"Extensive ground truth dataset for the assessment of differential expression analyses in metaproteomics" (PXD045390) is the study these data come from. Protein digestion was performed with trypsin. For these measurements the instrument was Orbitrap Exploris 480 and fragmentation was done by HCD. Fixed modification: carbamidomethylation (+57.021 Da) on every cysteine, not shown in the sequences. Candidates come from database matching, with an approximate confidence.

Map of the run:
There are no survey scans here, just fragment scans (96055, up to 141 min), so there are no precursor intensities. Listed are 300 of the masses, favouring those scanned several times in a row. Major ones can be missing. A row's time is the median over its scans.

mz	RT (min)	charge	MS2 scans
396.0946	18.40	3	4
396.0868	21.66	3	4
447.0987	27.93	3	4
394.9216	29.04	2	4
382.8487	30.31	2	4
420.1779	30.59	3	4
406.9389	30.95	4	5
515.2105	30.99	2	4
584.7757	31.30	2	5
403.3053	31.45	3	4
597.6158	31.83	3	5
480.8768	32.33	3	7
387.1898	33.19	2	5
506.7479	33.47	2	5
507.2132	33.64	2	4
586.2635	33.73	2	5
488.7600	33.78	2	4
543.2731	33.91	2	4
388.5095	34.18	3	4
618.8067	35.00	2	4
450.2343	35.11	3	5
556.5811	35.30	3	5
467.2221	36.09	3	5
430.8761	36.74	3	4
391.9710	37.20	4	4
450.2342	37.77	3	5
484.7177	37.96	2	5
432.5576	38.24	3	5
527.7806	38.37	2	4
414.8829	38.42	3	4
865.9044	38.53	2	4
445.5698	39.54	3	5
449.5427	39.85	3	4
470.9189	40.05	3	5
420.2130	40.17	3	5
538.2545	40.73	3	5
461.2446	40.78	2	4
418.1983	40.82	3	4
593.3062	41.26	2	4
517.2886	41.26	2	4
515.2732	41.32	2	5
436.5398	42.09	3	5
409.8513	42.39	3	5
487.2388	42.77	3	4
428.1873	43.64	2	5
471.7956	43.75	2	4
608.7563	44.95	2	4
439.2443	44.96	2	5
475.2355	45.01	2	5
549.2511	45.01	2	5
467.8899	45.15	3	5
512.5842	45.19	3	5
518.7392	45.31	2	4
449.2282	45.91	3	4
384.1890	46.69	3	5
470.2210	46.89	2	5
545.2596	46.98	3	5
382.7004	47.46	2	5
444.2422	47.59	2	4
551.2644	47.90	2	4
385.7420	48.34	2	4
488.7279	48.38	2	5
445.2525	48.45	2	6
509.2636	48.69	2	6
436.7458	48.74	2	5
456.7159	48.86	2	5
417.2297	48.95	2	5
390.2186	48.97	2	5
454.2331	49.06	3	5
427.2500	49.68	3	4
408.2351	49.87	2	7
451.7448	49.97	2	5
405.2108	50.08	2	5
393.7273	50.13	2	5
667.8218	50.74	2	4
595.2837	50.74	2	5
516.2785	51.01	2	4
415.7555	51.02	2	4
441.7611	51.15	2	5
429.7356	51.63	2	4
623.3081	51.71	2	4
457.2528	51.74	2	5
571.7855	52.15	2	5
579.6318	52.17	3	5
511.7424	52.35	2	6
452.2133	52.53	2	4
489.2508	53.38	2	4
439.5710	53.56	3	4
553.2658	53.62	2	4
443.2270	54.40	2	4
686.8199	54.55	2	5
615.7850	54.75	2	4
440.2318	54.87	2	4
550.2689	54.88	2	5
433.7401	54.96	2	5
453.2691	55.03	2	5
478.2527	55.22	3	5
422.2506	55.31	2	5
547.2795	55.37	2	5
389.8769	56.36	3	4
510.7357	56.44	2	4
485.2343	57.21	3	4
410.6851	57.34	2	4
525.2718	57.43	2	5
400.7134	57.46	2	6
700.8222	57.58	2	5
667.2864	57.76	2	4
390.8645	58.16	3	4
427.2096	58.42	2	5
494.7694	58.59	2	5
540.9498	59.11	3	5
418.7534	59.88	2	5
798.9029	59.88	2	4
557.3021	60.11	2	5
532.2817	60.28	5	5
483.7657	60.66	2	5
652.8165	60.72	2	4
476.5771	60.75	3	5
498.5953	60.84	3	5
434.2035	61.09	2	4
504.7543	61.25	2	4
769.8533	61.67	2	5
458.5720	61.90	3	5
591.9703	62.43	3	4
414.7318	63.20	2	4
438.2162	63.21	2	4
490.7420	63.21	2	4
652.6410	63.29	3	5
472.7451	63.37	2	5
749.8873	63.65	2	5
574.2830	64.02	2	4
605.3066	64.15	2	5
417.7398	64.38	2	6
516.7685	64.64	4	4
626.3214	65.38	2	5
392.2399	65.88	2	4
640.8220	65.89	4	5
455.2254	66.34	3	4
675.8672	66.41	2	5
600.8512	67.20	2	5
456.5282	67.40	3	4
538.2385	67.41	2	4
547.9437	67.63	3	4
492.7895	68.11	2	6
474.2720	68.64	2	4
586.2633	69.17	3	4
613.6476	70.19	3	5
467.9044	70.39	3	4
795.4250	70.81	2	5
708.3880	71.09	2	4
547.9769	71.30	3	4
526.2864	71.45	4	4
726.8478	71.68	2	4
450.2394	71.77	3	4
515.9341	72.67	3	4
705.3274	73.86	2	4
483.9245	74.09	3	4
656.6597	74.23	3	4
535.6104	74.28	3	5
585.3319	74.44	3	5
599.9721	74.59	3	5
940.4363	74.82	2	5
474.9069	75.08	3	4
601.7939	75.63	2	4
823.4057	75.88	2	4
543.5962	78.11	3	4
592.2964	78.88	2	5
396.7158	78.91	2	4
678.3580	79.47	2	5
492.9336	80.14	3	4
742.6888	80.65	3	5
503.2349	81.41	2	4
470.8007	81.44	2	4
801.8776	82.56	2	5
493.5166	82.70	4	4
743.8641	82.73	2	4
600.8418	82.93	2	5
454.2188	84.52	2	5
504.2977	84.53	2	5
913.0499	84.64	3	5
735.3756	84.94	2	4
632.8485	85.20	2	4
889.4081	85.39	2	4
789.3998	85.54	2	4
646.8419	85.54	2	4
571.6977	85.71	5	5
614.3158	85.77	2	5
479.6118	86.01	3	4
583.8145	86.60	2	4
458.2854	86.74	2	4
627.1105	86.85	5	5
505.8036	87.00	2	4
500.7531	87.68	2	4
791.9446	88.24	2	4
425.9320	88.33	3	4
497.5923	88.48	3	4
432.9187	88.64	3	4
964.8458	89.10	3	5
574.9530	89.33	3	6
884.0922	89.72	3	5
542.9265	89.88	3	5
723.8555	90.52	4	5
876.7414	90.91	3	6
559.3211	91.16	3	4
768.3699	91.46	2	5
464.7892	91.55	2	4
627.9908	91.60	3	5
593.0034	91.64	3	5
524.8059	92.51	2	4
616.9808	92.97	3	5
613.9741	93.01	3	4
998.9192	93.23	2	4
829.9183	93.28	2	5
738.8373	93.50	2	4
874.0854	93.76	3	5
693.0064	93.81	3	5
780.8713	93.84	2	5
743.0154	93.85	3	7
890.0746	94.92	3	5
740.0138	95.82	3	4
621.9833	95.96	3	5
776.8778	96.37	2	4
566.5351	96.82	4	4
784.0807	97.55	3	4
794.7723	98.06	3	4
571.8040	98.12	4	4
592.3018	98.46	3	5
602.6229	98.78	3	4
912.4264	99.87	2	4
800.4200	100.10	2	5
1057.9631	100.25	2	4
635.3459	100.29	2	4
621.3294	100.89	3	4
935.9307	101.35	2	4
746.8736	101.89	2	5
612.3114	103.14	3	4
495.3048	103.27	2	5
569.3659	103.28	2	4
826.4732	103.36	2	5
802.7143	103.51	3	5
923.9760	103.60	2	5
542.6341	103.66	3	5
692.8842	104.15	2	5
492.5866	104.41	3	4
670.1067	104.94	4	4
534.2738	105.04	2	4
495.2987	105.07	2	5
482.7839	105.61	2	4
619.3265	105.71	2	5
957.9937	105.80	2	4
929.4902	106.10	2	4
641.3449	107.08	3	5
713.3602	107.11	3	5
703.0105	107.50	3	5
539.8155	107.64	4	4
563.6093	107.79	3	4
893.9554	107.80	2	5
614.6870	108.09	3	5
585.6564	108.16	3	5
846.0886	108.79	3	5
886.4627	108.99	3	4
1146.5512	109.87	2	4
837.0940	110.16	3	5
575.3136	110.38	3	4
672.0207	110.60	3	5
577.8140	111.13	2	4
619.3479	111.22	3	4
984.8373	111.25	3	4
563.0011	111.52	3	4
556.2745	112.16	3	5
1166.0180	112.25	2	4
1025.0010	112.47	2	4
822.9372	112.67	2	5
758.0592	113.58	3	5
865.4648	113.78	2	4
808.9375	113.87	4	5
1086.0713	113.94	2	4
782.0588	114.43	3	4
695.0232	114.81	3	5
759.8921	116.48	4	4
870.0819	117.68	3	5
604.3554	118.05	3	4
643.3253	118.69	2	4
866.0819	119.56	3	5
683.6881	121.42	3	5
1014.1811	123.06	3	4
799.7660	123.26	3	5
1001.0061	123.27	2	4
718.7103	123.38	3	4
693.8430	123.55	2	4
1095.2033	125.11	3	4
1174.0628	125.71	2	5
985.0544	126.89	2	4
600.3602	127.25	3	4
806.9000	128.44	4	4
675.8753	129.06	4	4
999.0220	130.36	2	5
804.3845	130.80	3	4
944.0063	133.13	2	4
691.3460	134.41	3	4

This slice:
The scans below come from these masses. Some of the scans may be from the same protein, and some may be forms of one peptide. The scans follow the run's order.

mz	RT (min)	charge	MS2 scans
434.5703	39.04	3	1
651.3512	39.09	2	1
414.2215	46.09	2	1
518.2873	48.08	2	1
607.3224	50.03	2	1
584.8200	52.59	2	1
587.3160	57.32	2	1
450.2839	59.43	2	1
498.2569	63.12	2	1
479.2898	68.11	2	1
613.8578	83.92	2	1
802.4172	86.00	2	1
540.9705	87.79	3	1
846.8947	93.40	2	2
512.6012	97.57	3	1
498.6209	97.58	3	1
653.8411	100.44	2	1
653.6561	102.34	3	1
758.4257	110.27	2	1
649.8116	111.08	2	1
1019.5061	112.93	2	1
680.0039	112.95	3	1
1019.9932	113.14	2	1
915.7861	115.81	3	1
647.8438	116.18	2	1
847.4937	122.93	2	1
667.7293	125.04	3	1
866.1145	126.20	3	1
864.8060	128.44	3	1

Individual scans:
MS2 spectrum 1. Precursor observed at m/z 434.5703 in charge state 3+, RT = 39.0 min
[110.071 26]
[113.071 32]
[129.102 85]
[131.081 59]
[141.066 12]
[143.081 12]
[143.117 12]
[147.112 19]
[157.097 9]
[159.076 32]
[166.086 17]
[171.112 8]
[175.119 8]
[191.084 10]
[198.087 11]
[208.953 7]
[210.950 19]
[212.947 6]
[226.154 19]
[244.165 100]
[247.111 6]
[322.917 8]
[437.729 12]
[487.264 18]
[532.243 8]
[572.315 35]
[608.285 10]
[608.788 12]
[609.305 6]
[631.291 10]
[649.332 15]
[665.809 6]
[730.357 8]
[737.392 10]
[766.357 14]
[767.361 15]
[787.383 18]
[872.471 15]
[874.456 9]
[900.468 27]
Interpretation: GTGIVHQDHIPK, 99%
Protein: PTS phosphocarrier protein HPr (RL0034, Q1MNC3, Rhizobium johnstonii)
Fragment assignments: y1 147.112, y2 244.165, y6 737.392, y7 874.456, y7++ 437.729, y8++ 487.264, y10++ 572.315, b2 159.076, y1-H2O 129.102, y2-H2O 226.154, b2-H2O 141.066, b3-H2O 198.087, a2 131.081, int. GI-CO 143.117, int. GI 171.112, H immonium 110.071

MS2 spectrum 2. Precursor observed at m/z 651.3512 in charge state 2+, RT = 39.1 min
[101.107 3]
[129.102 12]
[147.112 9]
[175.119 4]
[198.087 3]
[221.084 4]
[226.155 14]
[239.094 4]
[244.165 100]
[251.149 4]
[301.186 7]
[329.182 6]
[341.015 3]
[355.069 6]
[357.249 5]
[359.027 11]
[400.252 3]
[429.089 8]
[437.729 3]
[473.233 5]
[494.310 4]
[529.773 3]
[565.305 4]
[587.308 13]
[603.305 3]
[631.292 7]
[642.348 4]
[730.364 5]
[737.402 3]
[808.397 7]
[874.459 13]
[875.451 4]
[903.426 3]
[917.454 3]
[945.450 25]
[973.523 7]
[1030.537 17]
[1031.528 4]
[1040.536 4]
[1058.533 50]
The same neutral mass as scan 1, at another charge and at about the same time. The peaks in common include that scan's y1, y2, y6, y7 and y7++.
Interpretation: GTGIVHQDHIPK, 99%
Protein: PTS phosphocarrier protein HPr (RL0034, Q1MNC3, Rhizobium johnstonii)
Fragment assignments: y1 147.112, y2 244.165, y3 357.249, y4 494.310, y6 737.402, y7 874.459, y7++ 437.729, y8 973.523, b4 329.182, b6 565.305, b8 808.397, b9 945.450, b9++ 473.233, b10 1058.533, b10++ 529.773, y1-H2O 129.102, y2-H2O 226.155, b3-H2O 198.087, b10-H2O 1040.536, a4 301.186, a9 917.454, a10 1030.537, precursor-H2O++ 642.348, int. HI 251.149, K immonium 101.107

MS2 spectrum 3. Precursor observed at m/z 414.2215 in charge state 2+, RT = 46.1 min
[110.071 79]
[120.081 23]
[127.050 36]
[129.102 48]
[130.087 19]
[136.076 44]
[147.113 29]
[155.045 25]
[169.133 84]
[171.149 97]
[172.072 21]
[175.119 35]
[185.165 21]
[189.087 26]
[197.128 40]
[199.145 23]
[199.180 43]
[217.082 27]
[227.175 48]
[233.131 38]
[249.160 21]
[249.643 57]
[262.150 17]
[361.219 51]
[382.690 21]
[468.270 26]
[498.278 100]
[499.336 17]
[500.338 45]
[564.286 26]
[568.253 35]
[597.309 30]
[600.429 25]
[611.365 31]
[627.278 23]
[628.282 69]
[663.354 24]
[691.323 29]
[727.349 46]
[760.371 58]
Interpretation: no reliable match

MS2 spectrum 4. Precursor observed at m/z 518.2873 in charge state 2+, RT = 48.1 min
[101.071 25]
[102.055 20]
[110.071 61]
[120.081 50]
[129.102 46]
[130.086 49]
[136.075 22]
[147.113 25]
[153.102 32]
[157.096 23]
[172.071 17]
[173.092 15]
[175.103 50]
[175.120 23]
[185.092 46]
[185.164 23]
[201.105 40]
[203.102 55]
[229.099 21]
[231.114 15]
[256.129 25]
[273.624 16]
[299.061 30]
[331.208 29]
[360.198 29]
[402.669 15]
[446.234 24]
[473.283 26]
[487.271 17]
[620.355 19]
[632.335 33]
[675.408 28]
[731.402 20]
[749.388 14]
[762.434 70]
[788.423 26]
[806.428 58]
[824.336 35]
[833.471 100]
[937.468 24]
Interpretation: TTASGGLTLSK, 90%
Protein: AsmA domain-containing protein (RL3260, Q1ME78, Rhizobium johnstonii)
Fragment assignments: y1 147.113, y7 675.408, y8 762.434, y9 833.471, b2 203.102, y1-H2O 129.102, y1-NH3 130.086, b2-H2O 185.092, b3-H2O 256.129
Probable second peptide in the scan: HGVHDEEEFLGQR, charge 3, m/z 518.24; its peaks: y1 175.120, y3 360.198, y4 473.283, y5 620.355, y6 749.388

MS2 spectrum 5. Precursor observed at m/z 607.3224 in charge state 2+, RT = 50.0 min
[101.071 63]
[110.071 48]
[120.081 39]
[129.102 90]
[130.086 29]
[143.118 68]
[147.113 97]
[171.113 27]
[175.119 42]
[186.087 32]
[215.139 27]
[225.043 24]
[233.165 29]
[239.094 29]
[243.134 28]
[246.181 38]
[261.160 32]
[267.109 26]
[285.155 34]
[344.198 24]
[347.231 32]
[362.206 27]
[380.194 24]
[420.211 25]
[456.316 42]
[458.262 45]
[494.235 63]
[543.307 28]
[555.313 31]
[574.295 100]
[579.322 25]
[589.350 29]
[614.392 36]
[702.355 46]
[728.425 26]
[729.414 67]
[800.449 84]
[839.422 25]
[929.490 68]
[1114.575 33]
Interpretation: VGQEADGTPIVK, 99%
Protein: AsmA domain-containing protein (RL3260, Q1ME78, Rhizobium johnstonii)
Fragment assignments: y1 147.113, y2 246.181, y4 456.316, y6 614.392, y7 729.414, y8 800.449, y9 929.490, y11 1114.575, b3 285.155, y1-NH3 130.086, a2 129.102, Q immonium 101.071

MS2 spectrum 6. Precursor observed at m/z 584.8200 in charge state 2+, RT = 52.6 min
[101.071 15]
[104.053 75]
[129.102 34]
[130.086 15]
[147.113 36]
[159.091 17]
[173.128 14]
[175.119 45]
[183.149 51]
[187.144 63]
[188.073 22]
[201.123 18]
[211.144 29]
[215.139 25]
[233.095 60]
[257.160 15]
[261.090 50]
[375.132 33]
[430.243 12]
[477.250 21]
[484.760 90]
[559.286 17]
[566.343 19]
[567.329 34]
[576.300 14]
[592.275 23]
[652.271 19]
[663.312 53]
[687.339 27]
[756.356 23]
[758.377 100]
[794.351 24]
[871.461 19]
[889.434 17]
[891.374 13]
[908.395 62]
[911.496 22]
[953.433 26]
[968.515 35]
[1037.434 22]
Interpretation: LSPIAQESAPR, 99%
Protein: Transmembrane protein (RL2728, Q1MFQ7, Rhizobium johnstonii)
Fragment assignments: y1 175.119, y4 430.243, y5 559.286, y6 687.339, y7 758.377, y8 871.461, y9 968.515, y9++ 484.760, b2 201.123, a2 173.128, precursor-NH3++ 576.300, Q immonium 101.071
Probable second peptide in the scan: MENMADAMQK, charge 2, m/z 584.74; its peaks: y1 147.113, b2 261.090, b3 375.132, y4 477.250, y5 592.275, y6 663.312, y7 794.351, y8 908.395, y9 1037.434

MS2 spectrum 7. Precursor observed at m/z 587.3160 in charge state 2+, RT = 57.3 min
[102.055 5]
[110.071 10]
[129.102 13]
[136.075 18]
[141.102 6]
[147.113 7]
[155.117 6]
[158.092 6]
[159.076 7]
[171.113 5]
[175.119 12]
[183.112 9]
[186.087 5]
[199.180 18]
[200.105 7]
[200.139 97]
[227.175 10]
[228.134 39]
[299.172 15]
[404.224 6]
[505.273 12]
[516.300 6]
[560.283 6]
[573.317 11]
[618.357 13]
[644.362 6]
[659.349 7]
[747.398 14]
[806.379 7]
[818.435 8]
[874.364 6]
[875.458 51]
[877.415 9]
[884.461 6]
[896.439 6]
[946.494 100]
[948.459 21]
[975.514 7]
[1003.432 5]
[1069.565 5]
Interpretation: NIAGAELTATGR, 99%
Protein: AsmA domain-containing protein (RL3260, Q1ME78, Rhizobium johnstonii)
Fragment assignments: y1 175.119, y4 404.224, y5 505.273, y6 618.357, y7 747.398, y8 818.435, y9 875.458, y10 946.494, b2 228.134, b3 299.172, y1-NH3 158.092, a2 200.139, int. TG 159.076, E immonium 102.055
Probable second peptide in the scan: ILAAM[+15.9949]VEQAGR, charge 2, m/z 587.82; its peaks: b2 227.175, y6 659.349, y7 806.379, y8 877.415, y9 948.459

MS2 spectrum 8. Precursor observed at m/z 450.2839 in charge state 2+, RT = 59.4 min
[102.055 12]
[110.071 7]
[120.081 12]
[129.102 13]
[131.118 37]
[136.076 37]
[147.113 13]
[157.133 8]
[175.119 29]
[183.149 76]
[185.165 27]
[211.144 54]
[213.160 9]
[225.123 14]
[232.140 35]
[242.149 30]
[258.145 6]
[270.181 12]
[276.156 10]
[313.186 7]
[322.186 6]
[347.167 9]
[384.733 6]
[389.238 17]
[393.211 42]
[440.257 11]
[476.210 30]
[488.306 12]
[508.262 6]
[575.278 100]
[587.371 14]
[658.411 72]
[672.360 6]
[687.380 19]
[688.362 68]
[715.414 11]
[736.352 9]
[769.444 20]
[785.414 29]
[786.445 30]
Interpretation: LQAVVLEK, 98%
Protein: AsmA domain-containing protein (RL3260, Q1ME78, Rhizobium johnstonii)
Fragment assignments: y1 147.113, y2 276.156, y3 389.238, y4 488.306, y5 587.371, y6 658.411, b2 242.149, b3 313.186, y1-H2O 129.102, y2-H2O 258.145, y7-NH3 769.444, y7-H2O++ 384.733, b2-NH3 225.123, int. AVV 270.181, E immonium 102.055
Probable second peptide in the scan: LPIVEDGR, charge 2, m/z 449.75; its peaks: y1 175.119, b2 211.144, y2 232.140, y3 347.167, y4 476.210, y5 575.278, y6 688.362, y7 785.414

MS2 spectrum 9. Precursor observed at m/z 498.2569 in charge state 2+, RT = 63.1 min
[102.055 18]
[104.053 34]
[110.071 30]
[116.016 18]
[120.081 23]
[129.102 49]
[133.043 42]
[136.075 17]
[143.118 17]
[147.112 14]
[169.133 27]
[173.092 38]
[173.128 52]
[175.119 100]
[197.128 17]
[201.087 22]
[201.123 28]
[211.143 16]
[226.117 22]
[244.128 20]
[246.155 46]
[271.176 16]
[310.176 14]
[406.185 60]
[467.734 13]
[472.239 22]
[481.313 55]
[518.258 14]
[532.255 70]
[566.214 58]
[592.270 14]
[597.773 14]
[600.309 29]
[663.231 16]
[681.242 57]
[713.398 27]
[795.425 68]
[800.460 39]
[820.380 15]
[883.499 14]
Interpretation: AEGSLLDYK, 90%
Protein: AsmA domain-containing protein (RL3260, Q1ME78, Rhizobium johnstonii)
Fragment assignments: y1 147.112, y2 310.176, y7 795.425, b2 201.087, y1-H2O 129.102, a2 173.092, E immonium 102.055, Y immonium 136.075

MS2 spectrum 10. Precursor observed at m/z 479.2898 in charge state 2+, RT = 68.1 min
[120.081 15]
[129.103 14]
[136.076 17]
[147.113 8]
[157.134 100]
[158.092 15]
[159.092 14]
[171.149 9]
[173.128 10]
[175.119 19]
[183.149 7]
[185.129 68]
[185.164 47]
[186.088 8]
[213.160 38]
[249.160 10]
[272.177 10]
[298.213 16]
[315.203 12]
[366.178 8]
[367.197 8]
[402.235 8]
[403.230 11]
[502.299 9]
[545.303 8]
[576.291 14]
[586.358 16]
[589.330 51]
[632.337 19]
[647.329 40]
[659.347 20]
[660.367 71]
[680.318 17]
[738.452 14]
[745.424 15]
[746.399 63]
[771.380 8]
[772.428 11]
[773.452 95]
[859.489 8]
Interpretation: AILASVVER, 99%
Protein: Glutamine synthetase like protein (RL1466, Q1MJ99, Rhizobium johnstonii)
Fragment assignments: y1 175.119, y3 403.230, y4 502.299, y5 589.330, y6 660.367, y7 773.452, b2 185.129, b3 298.213, y1-NH3 158.092, a2 157.134
Probable second peptide in the scan: SLAKPVAAIAISPAK, charge 3, m/z 479.63; its peaks: y1 147.113, y3 315.203, y4 402.235, y6 586.358, b8 738.452

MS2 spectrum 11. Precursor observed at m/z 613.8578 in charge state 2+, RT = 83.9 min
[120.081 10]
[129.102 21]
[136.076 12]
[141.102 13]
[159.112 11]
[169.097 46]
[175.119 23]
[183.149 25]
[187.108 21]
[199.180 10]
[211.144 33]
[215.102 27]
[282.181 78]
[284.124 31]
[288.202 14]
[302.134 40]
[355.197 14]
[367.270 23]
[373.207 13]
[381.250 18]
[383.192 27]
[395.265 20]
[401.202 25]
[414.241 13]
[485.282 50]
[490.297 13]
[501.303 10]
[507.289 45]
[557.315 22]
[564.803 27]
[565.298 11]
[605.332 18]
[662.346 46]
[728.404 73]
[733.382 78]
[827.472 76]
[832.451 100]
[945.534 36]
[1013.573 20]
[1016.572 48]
Interpretation: LPAIVAGDTTLR, 99%
Protein: AsmA domain-containing protein (RL3260, Q1ME78, Rhizobium johnstonii)
Fragment assignments: y1 175.119, y2 288.202, y4 490.297, y6 662.346, y7 733.382, y8 832.451, y9 945.534, y10 1016.572, y11++ 557.315, b2 211.144, b3 282.181, b4 395.265, a2 183.149, a4 367.270, int. PA-CO 141.102, int. PA 169.097, int. PAIV 381.250

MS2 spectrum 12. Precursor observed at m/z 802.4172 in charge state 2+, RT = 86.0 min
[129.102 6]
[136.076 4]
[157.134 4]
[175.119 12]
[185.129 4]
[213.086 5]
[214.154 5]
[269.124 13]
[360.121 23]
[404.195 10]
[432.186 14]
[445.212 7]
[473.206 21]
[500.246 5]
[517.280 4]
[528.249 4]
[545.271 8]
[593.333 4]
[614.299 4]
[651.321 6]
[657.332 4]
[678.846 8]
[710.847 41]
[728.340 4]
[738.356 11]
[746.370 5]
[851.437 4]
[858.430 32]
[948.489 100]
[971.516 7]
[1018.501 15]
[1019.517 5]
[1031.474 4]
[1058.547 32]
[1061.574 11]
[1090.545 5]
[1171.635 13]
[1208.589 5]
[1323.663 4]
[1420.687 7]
Interpretation: PGNYISLPEQTIDR with an M+1 precursor, 90%
Fragment assignments: y1 175.119, y7 858.430, y8 971.516, y9 1058.547, y10 1171.635, b3 269.124, b4 432.186, b5 545.271, b5-NH3 528.249, b6-H2O 614.299, a4 404.195, a5 517.280, Y immonium 136.076
Probable second peptide in the scan: LAPDM[+15.9949]LPLSGQYQR, charge 2, m/z 802.91; its peaks: b2 185.129, y5 651.321, y6 738.356, y7 851.437, y8 948.489, y9 1061.574, y12 1420.687

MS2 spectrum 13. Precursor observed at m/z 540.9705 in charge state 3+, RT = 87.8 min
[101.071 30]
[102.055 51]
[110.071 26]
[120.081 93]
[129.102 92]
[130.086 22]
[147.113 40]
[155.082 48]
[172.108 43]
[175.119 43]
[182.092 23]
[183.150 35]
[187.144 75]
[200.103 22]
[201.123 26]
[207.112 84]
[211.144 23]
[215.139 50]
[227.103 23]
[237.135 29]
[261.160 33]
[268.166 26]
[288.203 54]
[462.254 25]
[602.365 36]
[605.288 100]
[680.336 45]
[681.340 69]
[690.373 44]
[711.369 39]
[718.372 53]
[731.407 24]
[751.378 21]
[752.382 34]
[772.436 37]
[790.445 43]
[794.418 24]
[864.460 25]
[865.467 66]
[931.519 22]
Interpretation: VHPIIETLLSNGEAK, 90%
Protein: AsmA domain-containing protein (RL3260, Q1ME78, Rhizobium johnstonii)
Fragment assignments: y1 147.113, y6 605.288, y7 718.372, b2 237.135, b7 790.445, y1-H2O 129.102, y1-NH3 130.086, y2-NH3 201.123, b7-H2O 772.436, E immonium 102.055, H immonium 110.071

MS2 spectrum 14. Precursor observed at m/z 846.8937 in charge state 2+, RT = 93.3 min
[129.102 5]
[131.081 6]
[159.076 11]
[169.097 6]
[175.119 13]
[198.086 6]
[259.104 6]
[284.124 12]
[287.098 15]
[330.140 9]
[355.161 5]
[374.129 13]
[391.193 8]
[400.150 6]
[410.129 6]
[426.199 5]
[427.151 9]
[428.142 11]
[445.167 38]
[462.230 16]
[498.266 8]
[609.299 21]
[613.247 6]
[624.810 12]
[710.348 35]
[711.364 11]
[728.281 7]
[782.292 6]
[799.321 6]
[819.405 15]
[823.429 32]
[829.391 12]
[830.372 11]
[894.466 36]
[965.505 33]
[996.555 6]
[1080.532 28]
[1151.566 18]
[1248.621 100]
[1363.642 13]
Interpretation: ASGNDPADAALTFATDR, 99%
Protein: AsmA domain-containing protein (RL3260, Q1ME78, Rhizobium johnstonii)
Fragment assignments: y1 175.119, y3 391.193, y4 462.230, y5 609.299, y6 710.348, y7 823.429, y8 894.466, y9 965.505, y10 1080.532, y11 1151.566, y12 1248.621, y12++ 624.810, y13 1363.642, b2 159.076, b4 330.140, b5 445.167, b8 728.281, b9 799.321, b3-H2O 198.086, b5-NH3 428.142, b9-NH3 782.292, a2 131.081, int. PA 169.097, int. SGN 259.104, int. DPA 284.124, int. GND 287.098, int. PADA 355.161, int. SGND 374.129, int. PADAA 426.199

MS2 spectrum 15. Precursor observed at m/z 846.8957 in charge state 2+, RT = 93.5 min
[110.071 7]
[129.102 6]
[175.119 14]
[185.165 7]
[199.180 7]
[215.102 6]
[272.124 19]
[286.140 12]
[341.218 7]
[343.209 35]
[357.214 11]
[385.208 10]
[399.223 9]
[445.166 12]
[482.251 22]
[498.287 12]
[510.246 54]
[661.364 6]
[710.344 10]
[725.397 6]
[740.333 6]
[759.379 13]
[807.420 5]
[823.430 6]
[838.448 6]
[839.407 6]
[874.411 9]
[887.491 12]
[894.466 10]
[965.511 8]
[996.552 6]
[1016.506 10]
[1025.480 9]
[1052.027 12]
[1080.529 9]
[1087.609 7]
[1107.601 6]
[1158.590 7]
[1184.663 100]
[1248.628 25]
The same precursor as scan 14 and at about the same time. Recurring here: scan 14's b5, y1, y6, y7, y8, y9, y10 and y12.
Interpretation: ASGNDPADAALTFATDR, 90%
Protein: AsmA domain-containing protein (RL3260, Q1ME78, Rhizobium johnstonii)
Fragment assignments: y1 175.119, y6 710.344, y7 823.430, y8 894.466, y9 965.511, y10 1080.529, y12 1248.628, b5 445.166

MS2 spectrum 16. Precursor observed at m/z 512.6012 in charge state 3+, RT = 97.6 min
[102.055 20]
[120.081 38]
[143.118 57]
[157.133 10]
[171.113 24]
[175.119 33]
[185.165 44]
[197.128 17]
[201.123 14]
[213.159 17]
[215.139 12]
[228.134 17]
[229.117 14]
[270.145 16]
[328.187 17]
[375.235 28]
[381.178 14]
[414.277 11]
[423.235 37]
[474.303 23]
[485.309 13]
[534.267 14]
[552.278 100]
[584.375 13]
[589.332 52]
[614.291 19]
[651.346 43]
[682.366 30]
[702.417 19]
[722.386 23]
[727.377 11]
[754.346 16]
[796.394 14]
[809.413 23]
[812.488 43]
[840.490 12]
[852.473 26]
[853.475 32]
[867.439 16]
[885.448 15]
Interpretation: LTHDFLSAVETFR, 99%
Protein: Glutamine synthetase like protein (RL1466, Q1MJ99, Rhizobium johnstonii)
Fragment assignments: y1 175.119, y3 423.235, y4 552.278, y5 651.346, y6 722.386, y7 809.413, b2 215.139, b5 614.291, b6 727.377, b8 885.448, y4-H2O 534.267, b2-H2O 197.128, b7-H2O 796.394, b8-H2O 867.439, int. AV-CO 143.118, int. AV 171.113, int. LS 201.123, int. VE 229.117, E immonium 102.055, F immonium 120.081

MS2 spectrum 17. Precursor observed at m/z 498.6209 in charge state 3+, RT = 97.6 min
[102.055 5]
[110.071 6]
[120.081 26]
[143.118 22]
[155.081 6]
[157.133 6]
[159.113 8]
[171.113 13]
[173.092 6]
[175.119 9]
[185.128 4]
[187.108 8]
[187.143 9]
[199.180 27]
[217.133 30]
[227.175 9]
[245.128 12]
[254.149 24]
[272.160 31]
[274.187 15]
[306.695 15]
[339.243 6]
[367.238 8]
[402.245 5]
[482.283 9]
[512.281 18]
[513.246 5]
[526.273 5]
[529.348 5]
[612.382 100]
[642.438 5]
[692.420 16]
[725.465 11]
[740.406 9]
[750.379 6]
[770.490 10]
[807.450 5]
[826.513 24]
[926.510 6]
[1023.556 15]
Interpretation: LLPFPSVTLHDVR, 99%
Protein: AsmA domain-containing protein (RL3260, Q1ME78, Rhizobium johnstonii)
Fragment assignments: y1 175.119, y2 274.187, y4 526.273, y6 740.406, y8 926.510, y9 1023.556, y9++ 512.281, b2 227.175, a2 199.180, H immonium 110.071, F immonium 120.081
Probable second peptide in the scan: GITLPLGGLR, charge 2, m/z 498.81; its peaks: b2 171.113, b3 272.160, y4 402.245, y6 612.382, y7 725.465, y8 826.513

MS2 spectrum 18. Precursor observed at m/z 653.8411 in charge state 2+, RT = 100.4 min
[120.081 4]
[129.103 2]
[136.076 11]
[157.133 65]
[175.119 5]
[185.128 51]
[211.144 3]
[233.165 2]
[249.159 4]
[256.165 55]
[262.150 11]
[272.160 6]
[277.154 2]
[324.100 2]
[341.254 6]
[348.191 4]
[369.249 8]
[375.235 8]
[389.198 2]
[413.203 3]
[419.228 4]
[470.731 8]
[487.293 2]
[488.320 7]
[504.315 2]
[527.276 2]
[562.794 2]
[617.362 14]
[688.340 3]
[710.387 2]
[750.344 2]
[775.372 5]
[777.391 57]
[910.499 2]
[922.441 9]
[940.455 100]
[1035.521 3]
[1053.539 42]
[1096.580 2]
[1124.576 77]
Interpretation: TGLLFSGPSGWGK, 90%
Protein: PTS phosphocarrier protein HPr (RL0034, Q1MNC3, Rhizobium johnstonii)
Fragment assignments: y7 688.340, y8 775.372, y9 922.441, y10 1035.521, b3 272.160, y1-H2O 129.103, F immonium 120.081

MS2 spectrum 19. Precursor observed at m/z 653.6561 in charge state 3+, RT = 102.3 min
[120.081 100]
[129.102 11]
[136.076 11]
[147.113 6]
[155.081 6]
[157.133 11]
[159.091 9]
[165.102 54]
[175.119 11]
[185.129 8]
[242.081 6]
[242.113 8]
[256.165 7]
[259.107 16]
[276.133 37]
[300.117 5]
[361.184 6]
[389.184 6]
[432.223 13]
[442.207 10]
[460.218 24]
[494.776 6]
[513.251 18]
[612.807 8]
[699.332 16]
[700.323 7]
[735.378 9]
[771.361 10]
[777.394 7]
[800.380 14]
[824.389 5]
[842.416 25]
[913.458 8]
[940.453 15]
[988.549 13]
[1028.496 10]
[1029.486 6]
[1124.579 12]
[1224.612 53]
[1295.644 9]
Interpretation: FQPGSFAPVDLTWGSGHR, 99%
Protein: Glutamine synthetase like protein (RL1466, Q1MJ99, Rhizobium johnstonii)
Fragment assignments: y1 175.119, y5 513.251, y6 699.332, y7 800.380, y8 913.458, y9 1028.496, y11 1224.612, y11++ 612.807, y12 1295.644, y16++ 842.416, b2 276.133, b2-NH3 259.107, int. PG 155.081, int. PGS 242.113, int. PGSF 389.184, int. PGSFA 460.218, F immonium 120.081, W immonium 159.091

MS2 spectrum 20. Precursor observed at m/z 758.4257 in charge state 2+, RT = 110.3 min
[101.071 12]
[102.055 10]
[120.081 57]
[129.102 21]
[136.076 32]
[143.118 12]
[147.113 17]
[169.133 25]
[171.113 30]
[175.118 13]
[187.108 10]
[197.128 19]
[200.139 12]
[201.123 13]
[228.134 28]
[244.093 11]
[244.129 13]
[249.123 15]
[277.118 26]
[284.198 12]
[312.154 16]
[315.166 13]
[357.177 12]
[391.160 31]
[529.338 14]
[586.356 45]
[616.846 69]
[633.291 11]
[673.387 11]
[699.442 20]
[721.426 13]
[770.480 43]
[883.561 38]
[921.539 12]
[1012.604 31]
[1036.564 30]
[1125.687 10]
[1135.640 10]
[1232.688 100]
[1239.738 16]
Interpretation: FENLEIAIGPATLK, 99%
Protein: AsmA domain-containing protein (RL3260, Q1ME78, Rhizobium johnstonii)
Fragment assignments: y1 147.113, y5 529.338, y6 586.356, y7 699.442, y8 770.480, y9 883.561, y10 1012.604, y11 1125.687, y12 1239.738, b2 277.118, b3 391.160, b5 633.291, y1-H2O 129.102, a2 249.123, int. IG-CO 143.118, int. IG 171.113, int. NL-CO 200.139, int. NL 228.134, int. EN 244.093, int. ENL 357.177, E immonium 102.055, F immonium 120.081

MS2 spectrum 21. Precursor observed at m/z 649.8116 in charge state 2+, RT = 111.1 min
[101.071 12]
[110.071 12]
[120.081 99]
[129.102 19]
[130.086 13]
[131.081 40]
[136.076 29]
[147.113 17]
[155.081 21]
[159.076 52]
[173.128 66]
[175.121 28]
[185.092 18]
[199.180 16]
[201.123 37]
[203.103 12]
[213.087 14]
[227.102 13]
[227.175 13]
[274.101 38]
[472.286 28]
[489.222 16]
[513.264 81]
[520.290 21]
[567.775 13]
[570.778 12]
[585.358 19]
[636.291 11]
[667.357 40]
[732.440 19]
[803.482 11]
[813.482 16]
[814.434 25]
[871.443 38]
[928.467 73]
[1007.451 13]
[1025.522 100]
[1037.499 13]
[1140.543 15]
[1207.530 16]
Interpretation: SADPGGFFTMLR, 99%
Protein: AsmA domain-containing protein (RL3260, Q1ME78, Rhizobium johnstonii)
Fragment assignments: y1 175.121, y4 520.290, y5 667.357, y6 814.434, y7 871.443, y8 928.467, y9 1025.522, y9++ 513.264, y10 1140.543, y10++ 570.778, b2 159.076, b3 274.101, a2 131.081, int. PG 155.081, int. DP-CO 185.092, int. DP 213.087, F immonium 120.081
Probable second peptide in the scan: SLADGAILAESFHFPCGR, charge 3, m/z 649.98; its peaks: b2 201.123, y4 489.222, y5 636.291, y8 1007.451, y10 1207.530

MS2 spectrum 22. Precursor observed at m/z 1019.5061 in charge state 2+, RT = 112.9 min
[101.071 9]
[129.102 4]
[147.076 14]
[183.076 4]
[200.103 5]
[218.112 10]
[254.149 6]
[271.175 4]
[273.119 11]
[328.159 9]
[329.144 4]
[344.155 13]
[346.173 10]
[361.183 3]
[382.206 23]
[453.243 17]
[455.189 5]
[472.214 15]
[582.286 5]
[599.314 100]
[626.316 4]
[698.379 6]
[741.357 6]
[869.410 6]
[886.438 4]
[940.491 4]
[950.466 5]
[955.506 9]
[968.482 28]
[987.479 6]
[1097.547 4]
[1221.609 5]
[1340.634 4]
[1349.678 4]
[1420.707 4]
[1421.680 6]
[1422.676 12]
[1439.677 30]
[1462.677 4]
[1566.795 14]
Interpretation: SGQAQPGPLNFDQVPGVQAQ, 99%
Protein: AsmA domain-containing protein (RL3260, Q1ME78, Rhizobium johnstonii)
Fragment assignments: y1 147.076, y2 218.112, y3 346.173, y6 599.314, y7 698.379, y15 1566.795, b3 273.119, b4 344.155, b5 472.214, b10 950.466, b11 1097.547, b13 1340.634, b14 1439.677, y2-H2O 200.103, y3-H2O 328.159, y3-NH3 329.144, y6-NH3 582.286, b5-NH3 455.189, b14-H2O 1421.680, b14-NH3 1422.676, int. VPG 254.149, int. GPLN 382.206, int. PGVQA 453.243, Q immonium 101.071

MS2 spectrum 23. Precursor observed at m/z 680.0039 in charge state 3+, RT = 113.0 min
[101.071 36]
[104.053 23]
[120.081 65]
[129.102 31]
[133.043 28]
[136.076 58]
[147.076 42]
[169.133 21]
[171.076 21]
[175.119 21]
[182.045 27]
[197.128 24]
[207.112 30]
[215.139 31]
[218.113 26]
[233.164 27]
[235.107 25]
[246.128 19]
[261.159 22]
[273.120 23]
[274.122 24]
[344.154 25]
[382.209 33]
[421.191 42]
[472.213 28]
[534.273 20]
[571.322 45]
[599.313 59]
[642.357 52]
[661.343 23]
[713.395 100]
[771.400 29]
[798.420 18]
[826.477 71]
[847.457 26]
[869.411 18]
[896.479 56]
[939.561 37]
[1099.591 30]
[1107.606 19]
Same neutral mass as scan 22, in a different charge state and at about the same time. Recurring here: scan 22's b3, b4, b5, y1, y2 and y6.
Interpretation: SGQAQPGPLNFDQVPGVQAQ, 90%
Protein: AsmA domain-containing protein (RL3260, Q1ME78, Rhizobium johnstonii)
Fragment assignments: y1 147.076, y2 218.113, y6 599.313, b3 273.120, b4 344.154, b5 472.213, Q immonium 101.071, F immonium 120.081
Probable second peptide in the scan: FLCLLAAPEGIR, charge 2, m/z 680.38; its peaks: y1 175.119, b2 261.159, b3 421.191, b4 534.273, y5 571.322, y6 642.357, y7 713.395, y8 826.477, y9 939.561, y10 1099.591

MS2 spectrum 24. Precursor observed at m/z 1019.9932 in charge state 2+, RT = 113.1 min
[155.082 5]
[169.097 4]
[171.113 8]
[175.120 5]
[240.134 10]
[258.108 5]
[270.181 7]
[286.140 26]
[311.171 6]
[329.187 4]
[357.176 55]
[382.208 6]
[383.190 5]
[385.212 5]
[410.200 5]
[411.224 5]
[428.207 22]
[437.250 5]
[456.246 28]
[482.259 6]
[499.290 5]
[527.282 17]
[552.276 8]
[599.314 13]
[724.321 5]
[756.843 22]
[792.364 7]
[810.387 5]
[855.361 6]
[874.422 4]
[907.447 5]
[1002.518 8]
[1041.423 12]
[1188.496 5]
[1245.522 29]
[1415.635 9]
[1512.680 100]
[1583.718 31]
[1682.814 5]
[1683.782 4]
Interpretation: SGQAQ[+0.9840]PGPLNFDQVPGVQAQ, 20%; or SGQ[+0.9840]AQPGPLNFDQVPGVQAQ, 20%; or SGQAQPGPLN[+0.9840]FDQVPGVQAQ, 10%; or SGQAQPGPLNFDQ[+0.9840]VPGVQAQ, 5%
Protein: AsmA domain-containing protein (RL3260, Q1ME78, Rhizobium johnstonii), if the peptide is right
Fragment assignments (top candidate): y6 599.314, b8 724.321, y4-NH3 428.207

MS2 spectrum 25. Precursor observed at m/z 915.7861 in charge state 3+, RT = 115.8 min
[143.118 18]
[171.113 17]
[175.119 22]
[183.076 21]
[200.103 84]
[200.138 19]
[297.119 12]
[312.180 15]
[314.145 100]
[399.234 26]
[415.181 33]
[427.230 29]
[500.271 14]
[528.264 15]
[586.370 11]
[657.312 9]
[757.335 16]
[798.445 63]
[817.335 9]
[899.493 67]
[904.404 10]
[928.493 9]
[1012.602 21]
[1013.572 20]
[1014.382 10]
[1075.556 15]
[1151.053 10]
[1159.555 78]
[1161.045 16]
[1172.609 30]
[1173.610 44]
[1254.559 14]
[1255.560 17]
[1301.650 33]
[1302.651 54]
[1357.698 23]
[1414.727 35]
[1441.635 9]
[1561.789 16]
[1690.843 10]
Interpretation: AQNLPADATTAEFGPGQFEFNLLHR with an M+1 precursor, 90%
Protein: Glutamine synthetase like protein (RL1466, Q1MJ99, Rhizobium johnstonii)
Fragment assignments: y1 175.119, y2 312.180, y7 928.493, y8 1075.556, y11 1357.698, y12 1414.727, y13 1561.789, y14 1690.843, y21++ 1159.555, b2 200.103, b3 314.145, b4 427.230, y21-NH3++ 1151.053, b2-NH3 183.076, b3-NH3 297.119, a4 399.234

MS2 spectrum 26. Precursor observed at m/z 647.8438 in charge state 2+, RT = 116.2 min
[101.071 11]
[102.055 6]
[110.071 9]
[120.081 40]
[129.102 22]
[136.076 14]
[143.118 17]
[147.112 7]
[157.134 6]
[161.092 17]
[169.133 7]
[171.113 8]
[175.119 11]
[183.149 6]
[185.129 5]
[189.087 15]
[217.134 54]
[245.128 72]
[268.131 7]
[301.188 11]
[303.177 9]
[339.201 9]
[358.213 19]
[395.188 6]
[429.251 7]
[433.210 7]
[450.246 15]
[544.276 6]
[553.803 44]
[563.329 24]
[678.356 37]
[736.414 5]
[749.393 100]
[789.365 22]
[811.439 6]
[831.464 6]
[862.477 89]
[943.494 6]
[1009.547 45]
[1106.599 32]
Interpretation: TSPFIADIFGAR, 99%
Protein: Glutamine synthetase like protein (RL1466, Q1MJ99, Rhizobium johnstonii)
Fragment assignments: y1 175.119, y3 303.177, y4 450.246, y5 563.329, y6 678.356, y7 749.393, y8 862.477, y9 1009.547, y10 1106.599, y10++ 553.803, b2 189.087, b4 433.210, b3-H2O 268.131, a2 161.092, int. IA-CO 157.134, int. IA 185.129, int. PF-CO 217.134, int. PF 245.128, int. PFI 358.213, int. PFIA 429.251, int. PFIAD 544.276, F immonium 120.081

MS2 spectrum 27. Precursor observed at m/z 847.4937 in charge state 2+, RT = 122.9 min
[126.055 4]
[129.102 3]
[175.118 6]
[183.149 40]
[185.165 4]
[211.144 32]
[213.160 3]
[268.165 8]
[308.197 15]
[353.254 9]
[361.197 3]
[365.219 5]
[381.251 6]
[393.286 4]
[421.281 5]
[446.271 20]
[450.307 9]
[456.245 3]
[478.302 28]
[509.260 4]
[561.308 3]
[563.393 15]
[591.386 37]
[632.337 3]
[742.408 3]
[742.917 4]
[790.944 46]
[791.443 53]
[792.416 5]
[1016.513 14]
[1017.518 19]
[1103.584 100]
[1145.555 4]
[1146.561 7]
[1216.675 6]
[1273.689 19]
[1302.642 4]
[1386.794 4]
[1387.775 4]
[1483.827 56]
Interpretation: LPPLGIPFNIADGTLR, 90%
Protein: AsmA domain-containing protein (RL3260, Q1ME78, Rhizobium johnstonii)
Fragment assignments: y1 175.118, y4 446.271, y6 632.337, y10 1103.584, y11 1216.675, y12 1273.689, y14 1483.827, y15++ 790.944, b2 211.144, b3 308.197, b4 421.281, b5 478.302, b6 591.386, a2 183.149, a4 393.286, a5 450.307, a6 563.393, int. PLG 268.165, int. PPLG 365.219, int. PLGI 381.251, y15++ isotope 791.443

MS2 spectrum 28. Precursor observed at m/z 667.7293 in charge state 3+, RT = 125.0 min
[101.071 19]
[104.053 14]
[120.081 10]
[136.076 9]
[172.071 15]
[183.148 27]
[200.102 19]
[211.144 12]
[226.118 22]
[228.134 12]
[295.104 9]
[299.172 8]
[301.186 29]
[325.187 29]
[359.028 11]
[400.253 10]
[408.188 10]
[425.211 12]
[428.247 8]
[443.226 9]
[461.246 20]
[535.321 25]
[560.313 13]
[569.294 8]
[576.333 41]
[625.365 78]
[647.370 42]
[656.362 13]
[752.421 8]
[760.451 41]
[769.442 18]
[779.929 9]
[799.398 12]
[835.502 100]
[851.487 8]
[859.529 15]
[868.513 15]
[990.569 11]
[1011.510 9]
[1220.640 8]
Interpretation: LNSLIDIVAQVPIPQVPGK, 98%
Protein: AsmA domain-containing protein (RL3260, Q1ME78, Rhizobium johnstonii)
Fragment assignments: y3 301.186, y4 400.253, y6 625.365, y8 835.502, b2 228.134, b4 428.247, b6 656.362, b7 769.442, b8 868.513, b7-NH3 752.421, b8-NH3 851.487, int. VAQ 299.172, int. QVP 325.187, int. PIPQV 535.321, Q immonium 101.071

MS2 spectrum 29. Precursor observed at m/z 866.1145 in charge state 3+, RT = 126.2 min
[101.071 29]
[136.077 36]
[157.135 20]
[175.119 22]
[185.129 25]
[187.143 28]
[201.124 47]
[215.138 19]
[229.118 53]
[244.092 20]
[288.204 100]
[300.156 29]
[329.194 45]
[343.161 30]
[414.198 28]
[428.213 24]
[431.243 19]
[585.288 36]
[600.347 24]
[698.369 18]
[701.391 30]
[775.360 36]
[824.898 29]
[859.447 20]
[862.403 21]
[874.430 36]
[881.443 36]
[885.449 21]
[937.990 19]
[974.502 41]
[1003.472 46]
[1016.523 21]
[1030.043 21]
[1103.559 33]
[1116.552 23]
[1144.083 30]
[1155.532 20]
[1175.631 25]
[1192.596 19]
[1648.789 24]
Interpretation: DVQLELEPAGTGWLIDSATGTLPGR, 90%
Protein: AsmA domain-containing protein (RL3260, Q1ME78, Rhizobium johnstonii)
Fragment assignments: y1 175.119, y3 329.194, y6 600.347, y7 701.391, y10 974.502, y18++ 885.449, b3 343.161, b5 585.288, b6 698.369, b12-H2O 1192.596, Q immonium 101.071

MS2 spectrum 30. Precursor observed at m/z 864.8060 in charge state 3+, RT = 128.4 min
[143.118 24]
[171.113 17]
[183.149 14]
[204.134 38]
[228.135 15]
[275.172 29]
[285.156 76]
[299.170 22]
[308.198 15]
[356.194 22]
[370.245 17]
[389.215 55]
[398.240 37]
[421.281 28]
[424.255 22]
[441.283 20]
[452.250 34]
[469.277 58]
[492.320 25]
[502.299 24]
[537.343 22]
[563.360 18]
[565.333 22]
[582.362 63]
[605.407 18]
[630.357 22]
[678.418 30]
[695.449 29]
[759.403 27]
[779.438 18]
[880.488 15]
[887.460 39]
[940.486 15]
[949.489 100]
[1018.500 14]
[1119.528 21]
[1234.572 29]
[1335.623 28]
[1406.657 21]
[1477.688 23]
Interpretation: GLNLAILPPLLAATDTMQEQINAGK, 99%
Protein: AsmA domain-containing protein (RL3260, Q1ME78, Rhizobium johnstonii)
Fragment assignments: y2 204.134, y3 275.172, y4 389.215, y5 502.299, y6 630.357, y7 759.403, y8 887.460, y9 1018.500, y11 1234.572, y12 1335.623, y13 1406.657, y14 1477.688, y18++ 949.489, b2 171.113, b3 285.156, b4 398.240, b5 469.277, b6 582.362, b7 695.449, y18-H2O++ 940.486, b5-NH3 452.250, b6-NH3 565.333, b7-NH3 678.418, a2 143.118, a4 370.245, a5 441.283, int. LN 228.135, int. NLA 299.170, int. LPP 308.198, int. QIN 356.194, int. ILPP 421.281, int. PPLLA 492.320

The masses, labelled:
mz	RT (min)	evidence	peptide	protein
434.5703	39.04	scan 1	GTGIVHQDHIPK	PTS phosphocarrier protein HPr (Q1MNC3)
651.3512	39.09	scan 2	GTGIVHQDHIPK	PTS phosphocarrier protein HPr (Q1MNC3)
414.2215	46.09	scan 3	unlabelled	-
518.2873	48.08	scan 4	TTASGGLTLSK	AsmA domain-containing protein (Q1ME78)
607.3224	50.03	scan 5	VGQEADGTPIVK	AsmA domain-containing protein (Q1ME78)
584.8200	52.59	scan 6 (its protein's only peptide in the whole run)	LSPIAQESAPR	Transmembrane protein (Q1MFQ7) (rests on one peptide)
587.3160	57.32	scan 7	NIAGAELTATGR	AsmA domain-containing protein (Q1ME78)
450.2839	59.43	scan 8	LQAVVLEK	AsmA domain-containing protein (Q1ME78)
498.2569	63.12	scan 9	AEGSLLDYK	AsmA domain-containing protein (Q1ME78)
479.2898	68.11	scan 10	AILASVVER	Glutamine synthetase like protein (Q1MJ99)
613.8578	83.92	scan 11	LPAIVAGDTTLR	AsmA domain-containing protein (Q1ME78)
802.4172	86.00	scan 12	PGNYISLPEQTIDR with an M+1 precursor	-
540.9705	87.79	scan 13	VHPIIETLLSNGEAK	AsmA domain-containing protein (Q1ME78)
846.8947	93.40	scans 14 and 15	ASGNDPADAALTFATDR	AsmA domain-containing protein (Q1ME78)
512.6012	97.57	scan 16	LTHDFLSAVETFR	Glutamine synthetase like protein (Q1MJ99)
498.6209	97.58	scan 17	LLPFPSVTLHDVR	AsmA domain-containing protein (Q1ME78)
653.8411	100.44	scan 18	TGLLFSGPSGWGK	PTS phosphocarrier protein HPr (Q1MNC3)
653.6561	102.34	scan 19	FQPGSFAPVDLTWGSGHR	Glutamine synthetase like protein (Q1MJ99)
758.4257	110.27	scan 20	FENLEIAIGPATLK	AsmA domain-containing protein (Q1ME78)
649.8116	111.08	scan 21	SADPGGFFTMLR	AsmA domain-containing protein (Q1ME78)
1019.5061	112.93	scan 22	SGQAQPGPLNFDQVPGVQAQ	AsmA domain-containing protein (Q1ME78)
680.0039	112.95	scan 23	SGQAQPGPLNFDQVPGVQAQ	AsmA domain-containing protein (Q1ME78)
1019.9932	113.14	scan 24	SGQAQ[+0.9840]PGPLNFDQVPGVQAQ (only a guess)	AsmA domain-containing protein (Q1ME78), if the peptide is right
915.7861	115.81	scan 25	AQNLPADATTAEFGPGQFEFNLLHR with an M+1 precursor	Glutamine synthetase like protein (Q1MJ99)
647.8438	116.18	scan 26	TSPFIADIFGAR	Glutamine synthetase like protein (Q1MJ99)
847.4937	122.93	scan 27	LPPLGIPFNIADGTLR	AsmA domain-containing protein (Q1ME78)
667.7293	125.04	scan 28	LNSLIDIVAQVPIPQVPGK	AsmA domain-containing protein (Q1ME78)
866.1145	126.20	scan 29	DVQLELEPAGTGWLIDSATGTLPGR	AsmA domain-containing protein (Q1ME78)
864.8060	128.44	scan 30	GLNLAILPPLLAATDTMQEQINAGK	AsmA domain-containing protein (Q1ME78)

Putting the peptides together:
- Scans 1, 2 and 18: 2 peptides of PTS phosphocarrier protein HPr (RL0034, Q1MNC3, Rhizobium johnstonii). These scans cover residues 18-30 and 81-92 of its 150 residues.
- Scans 4, 5, 7, 8, 9, 11, 13, 14, 15, 17, 20, 21, 22, 23, 27, 28, 29 and 30: 16 peptides of AsmA domain-containing protein (RL3260, Q1ME78, Rhizobium johnstonii). These scans cover residues 58-82, 340-358, 363-399, 463-476, 565-585, 594-605, 713-729, 819-829, 990-1045, 1132-1139 and 1219-1238 of its 1238 residues. Scan 24 may belong here too.
- Scans 10, 16, 19, 25 and 26: 5 peptides of Glutamine synthetase like protein (RL1466, Q1MJ99, Rhizobium johnstonii). These scans cover residues 127-135, 203-227, 323-340 and 404-428 of its 460 residues.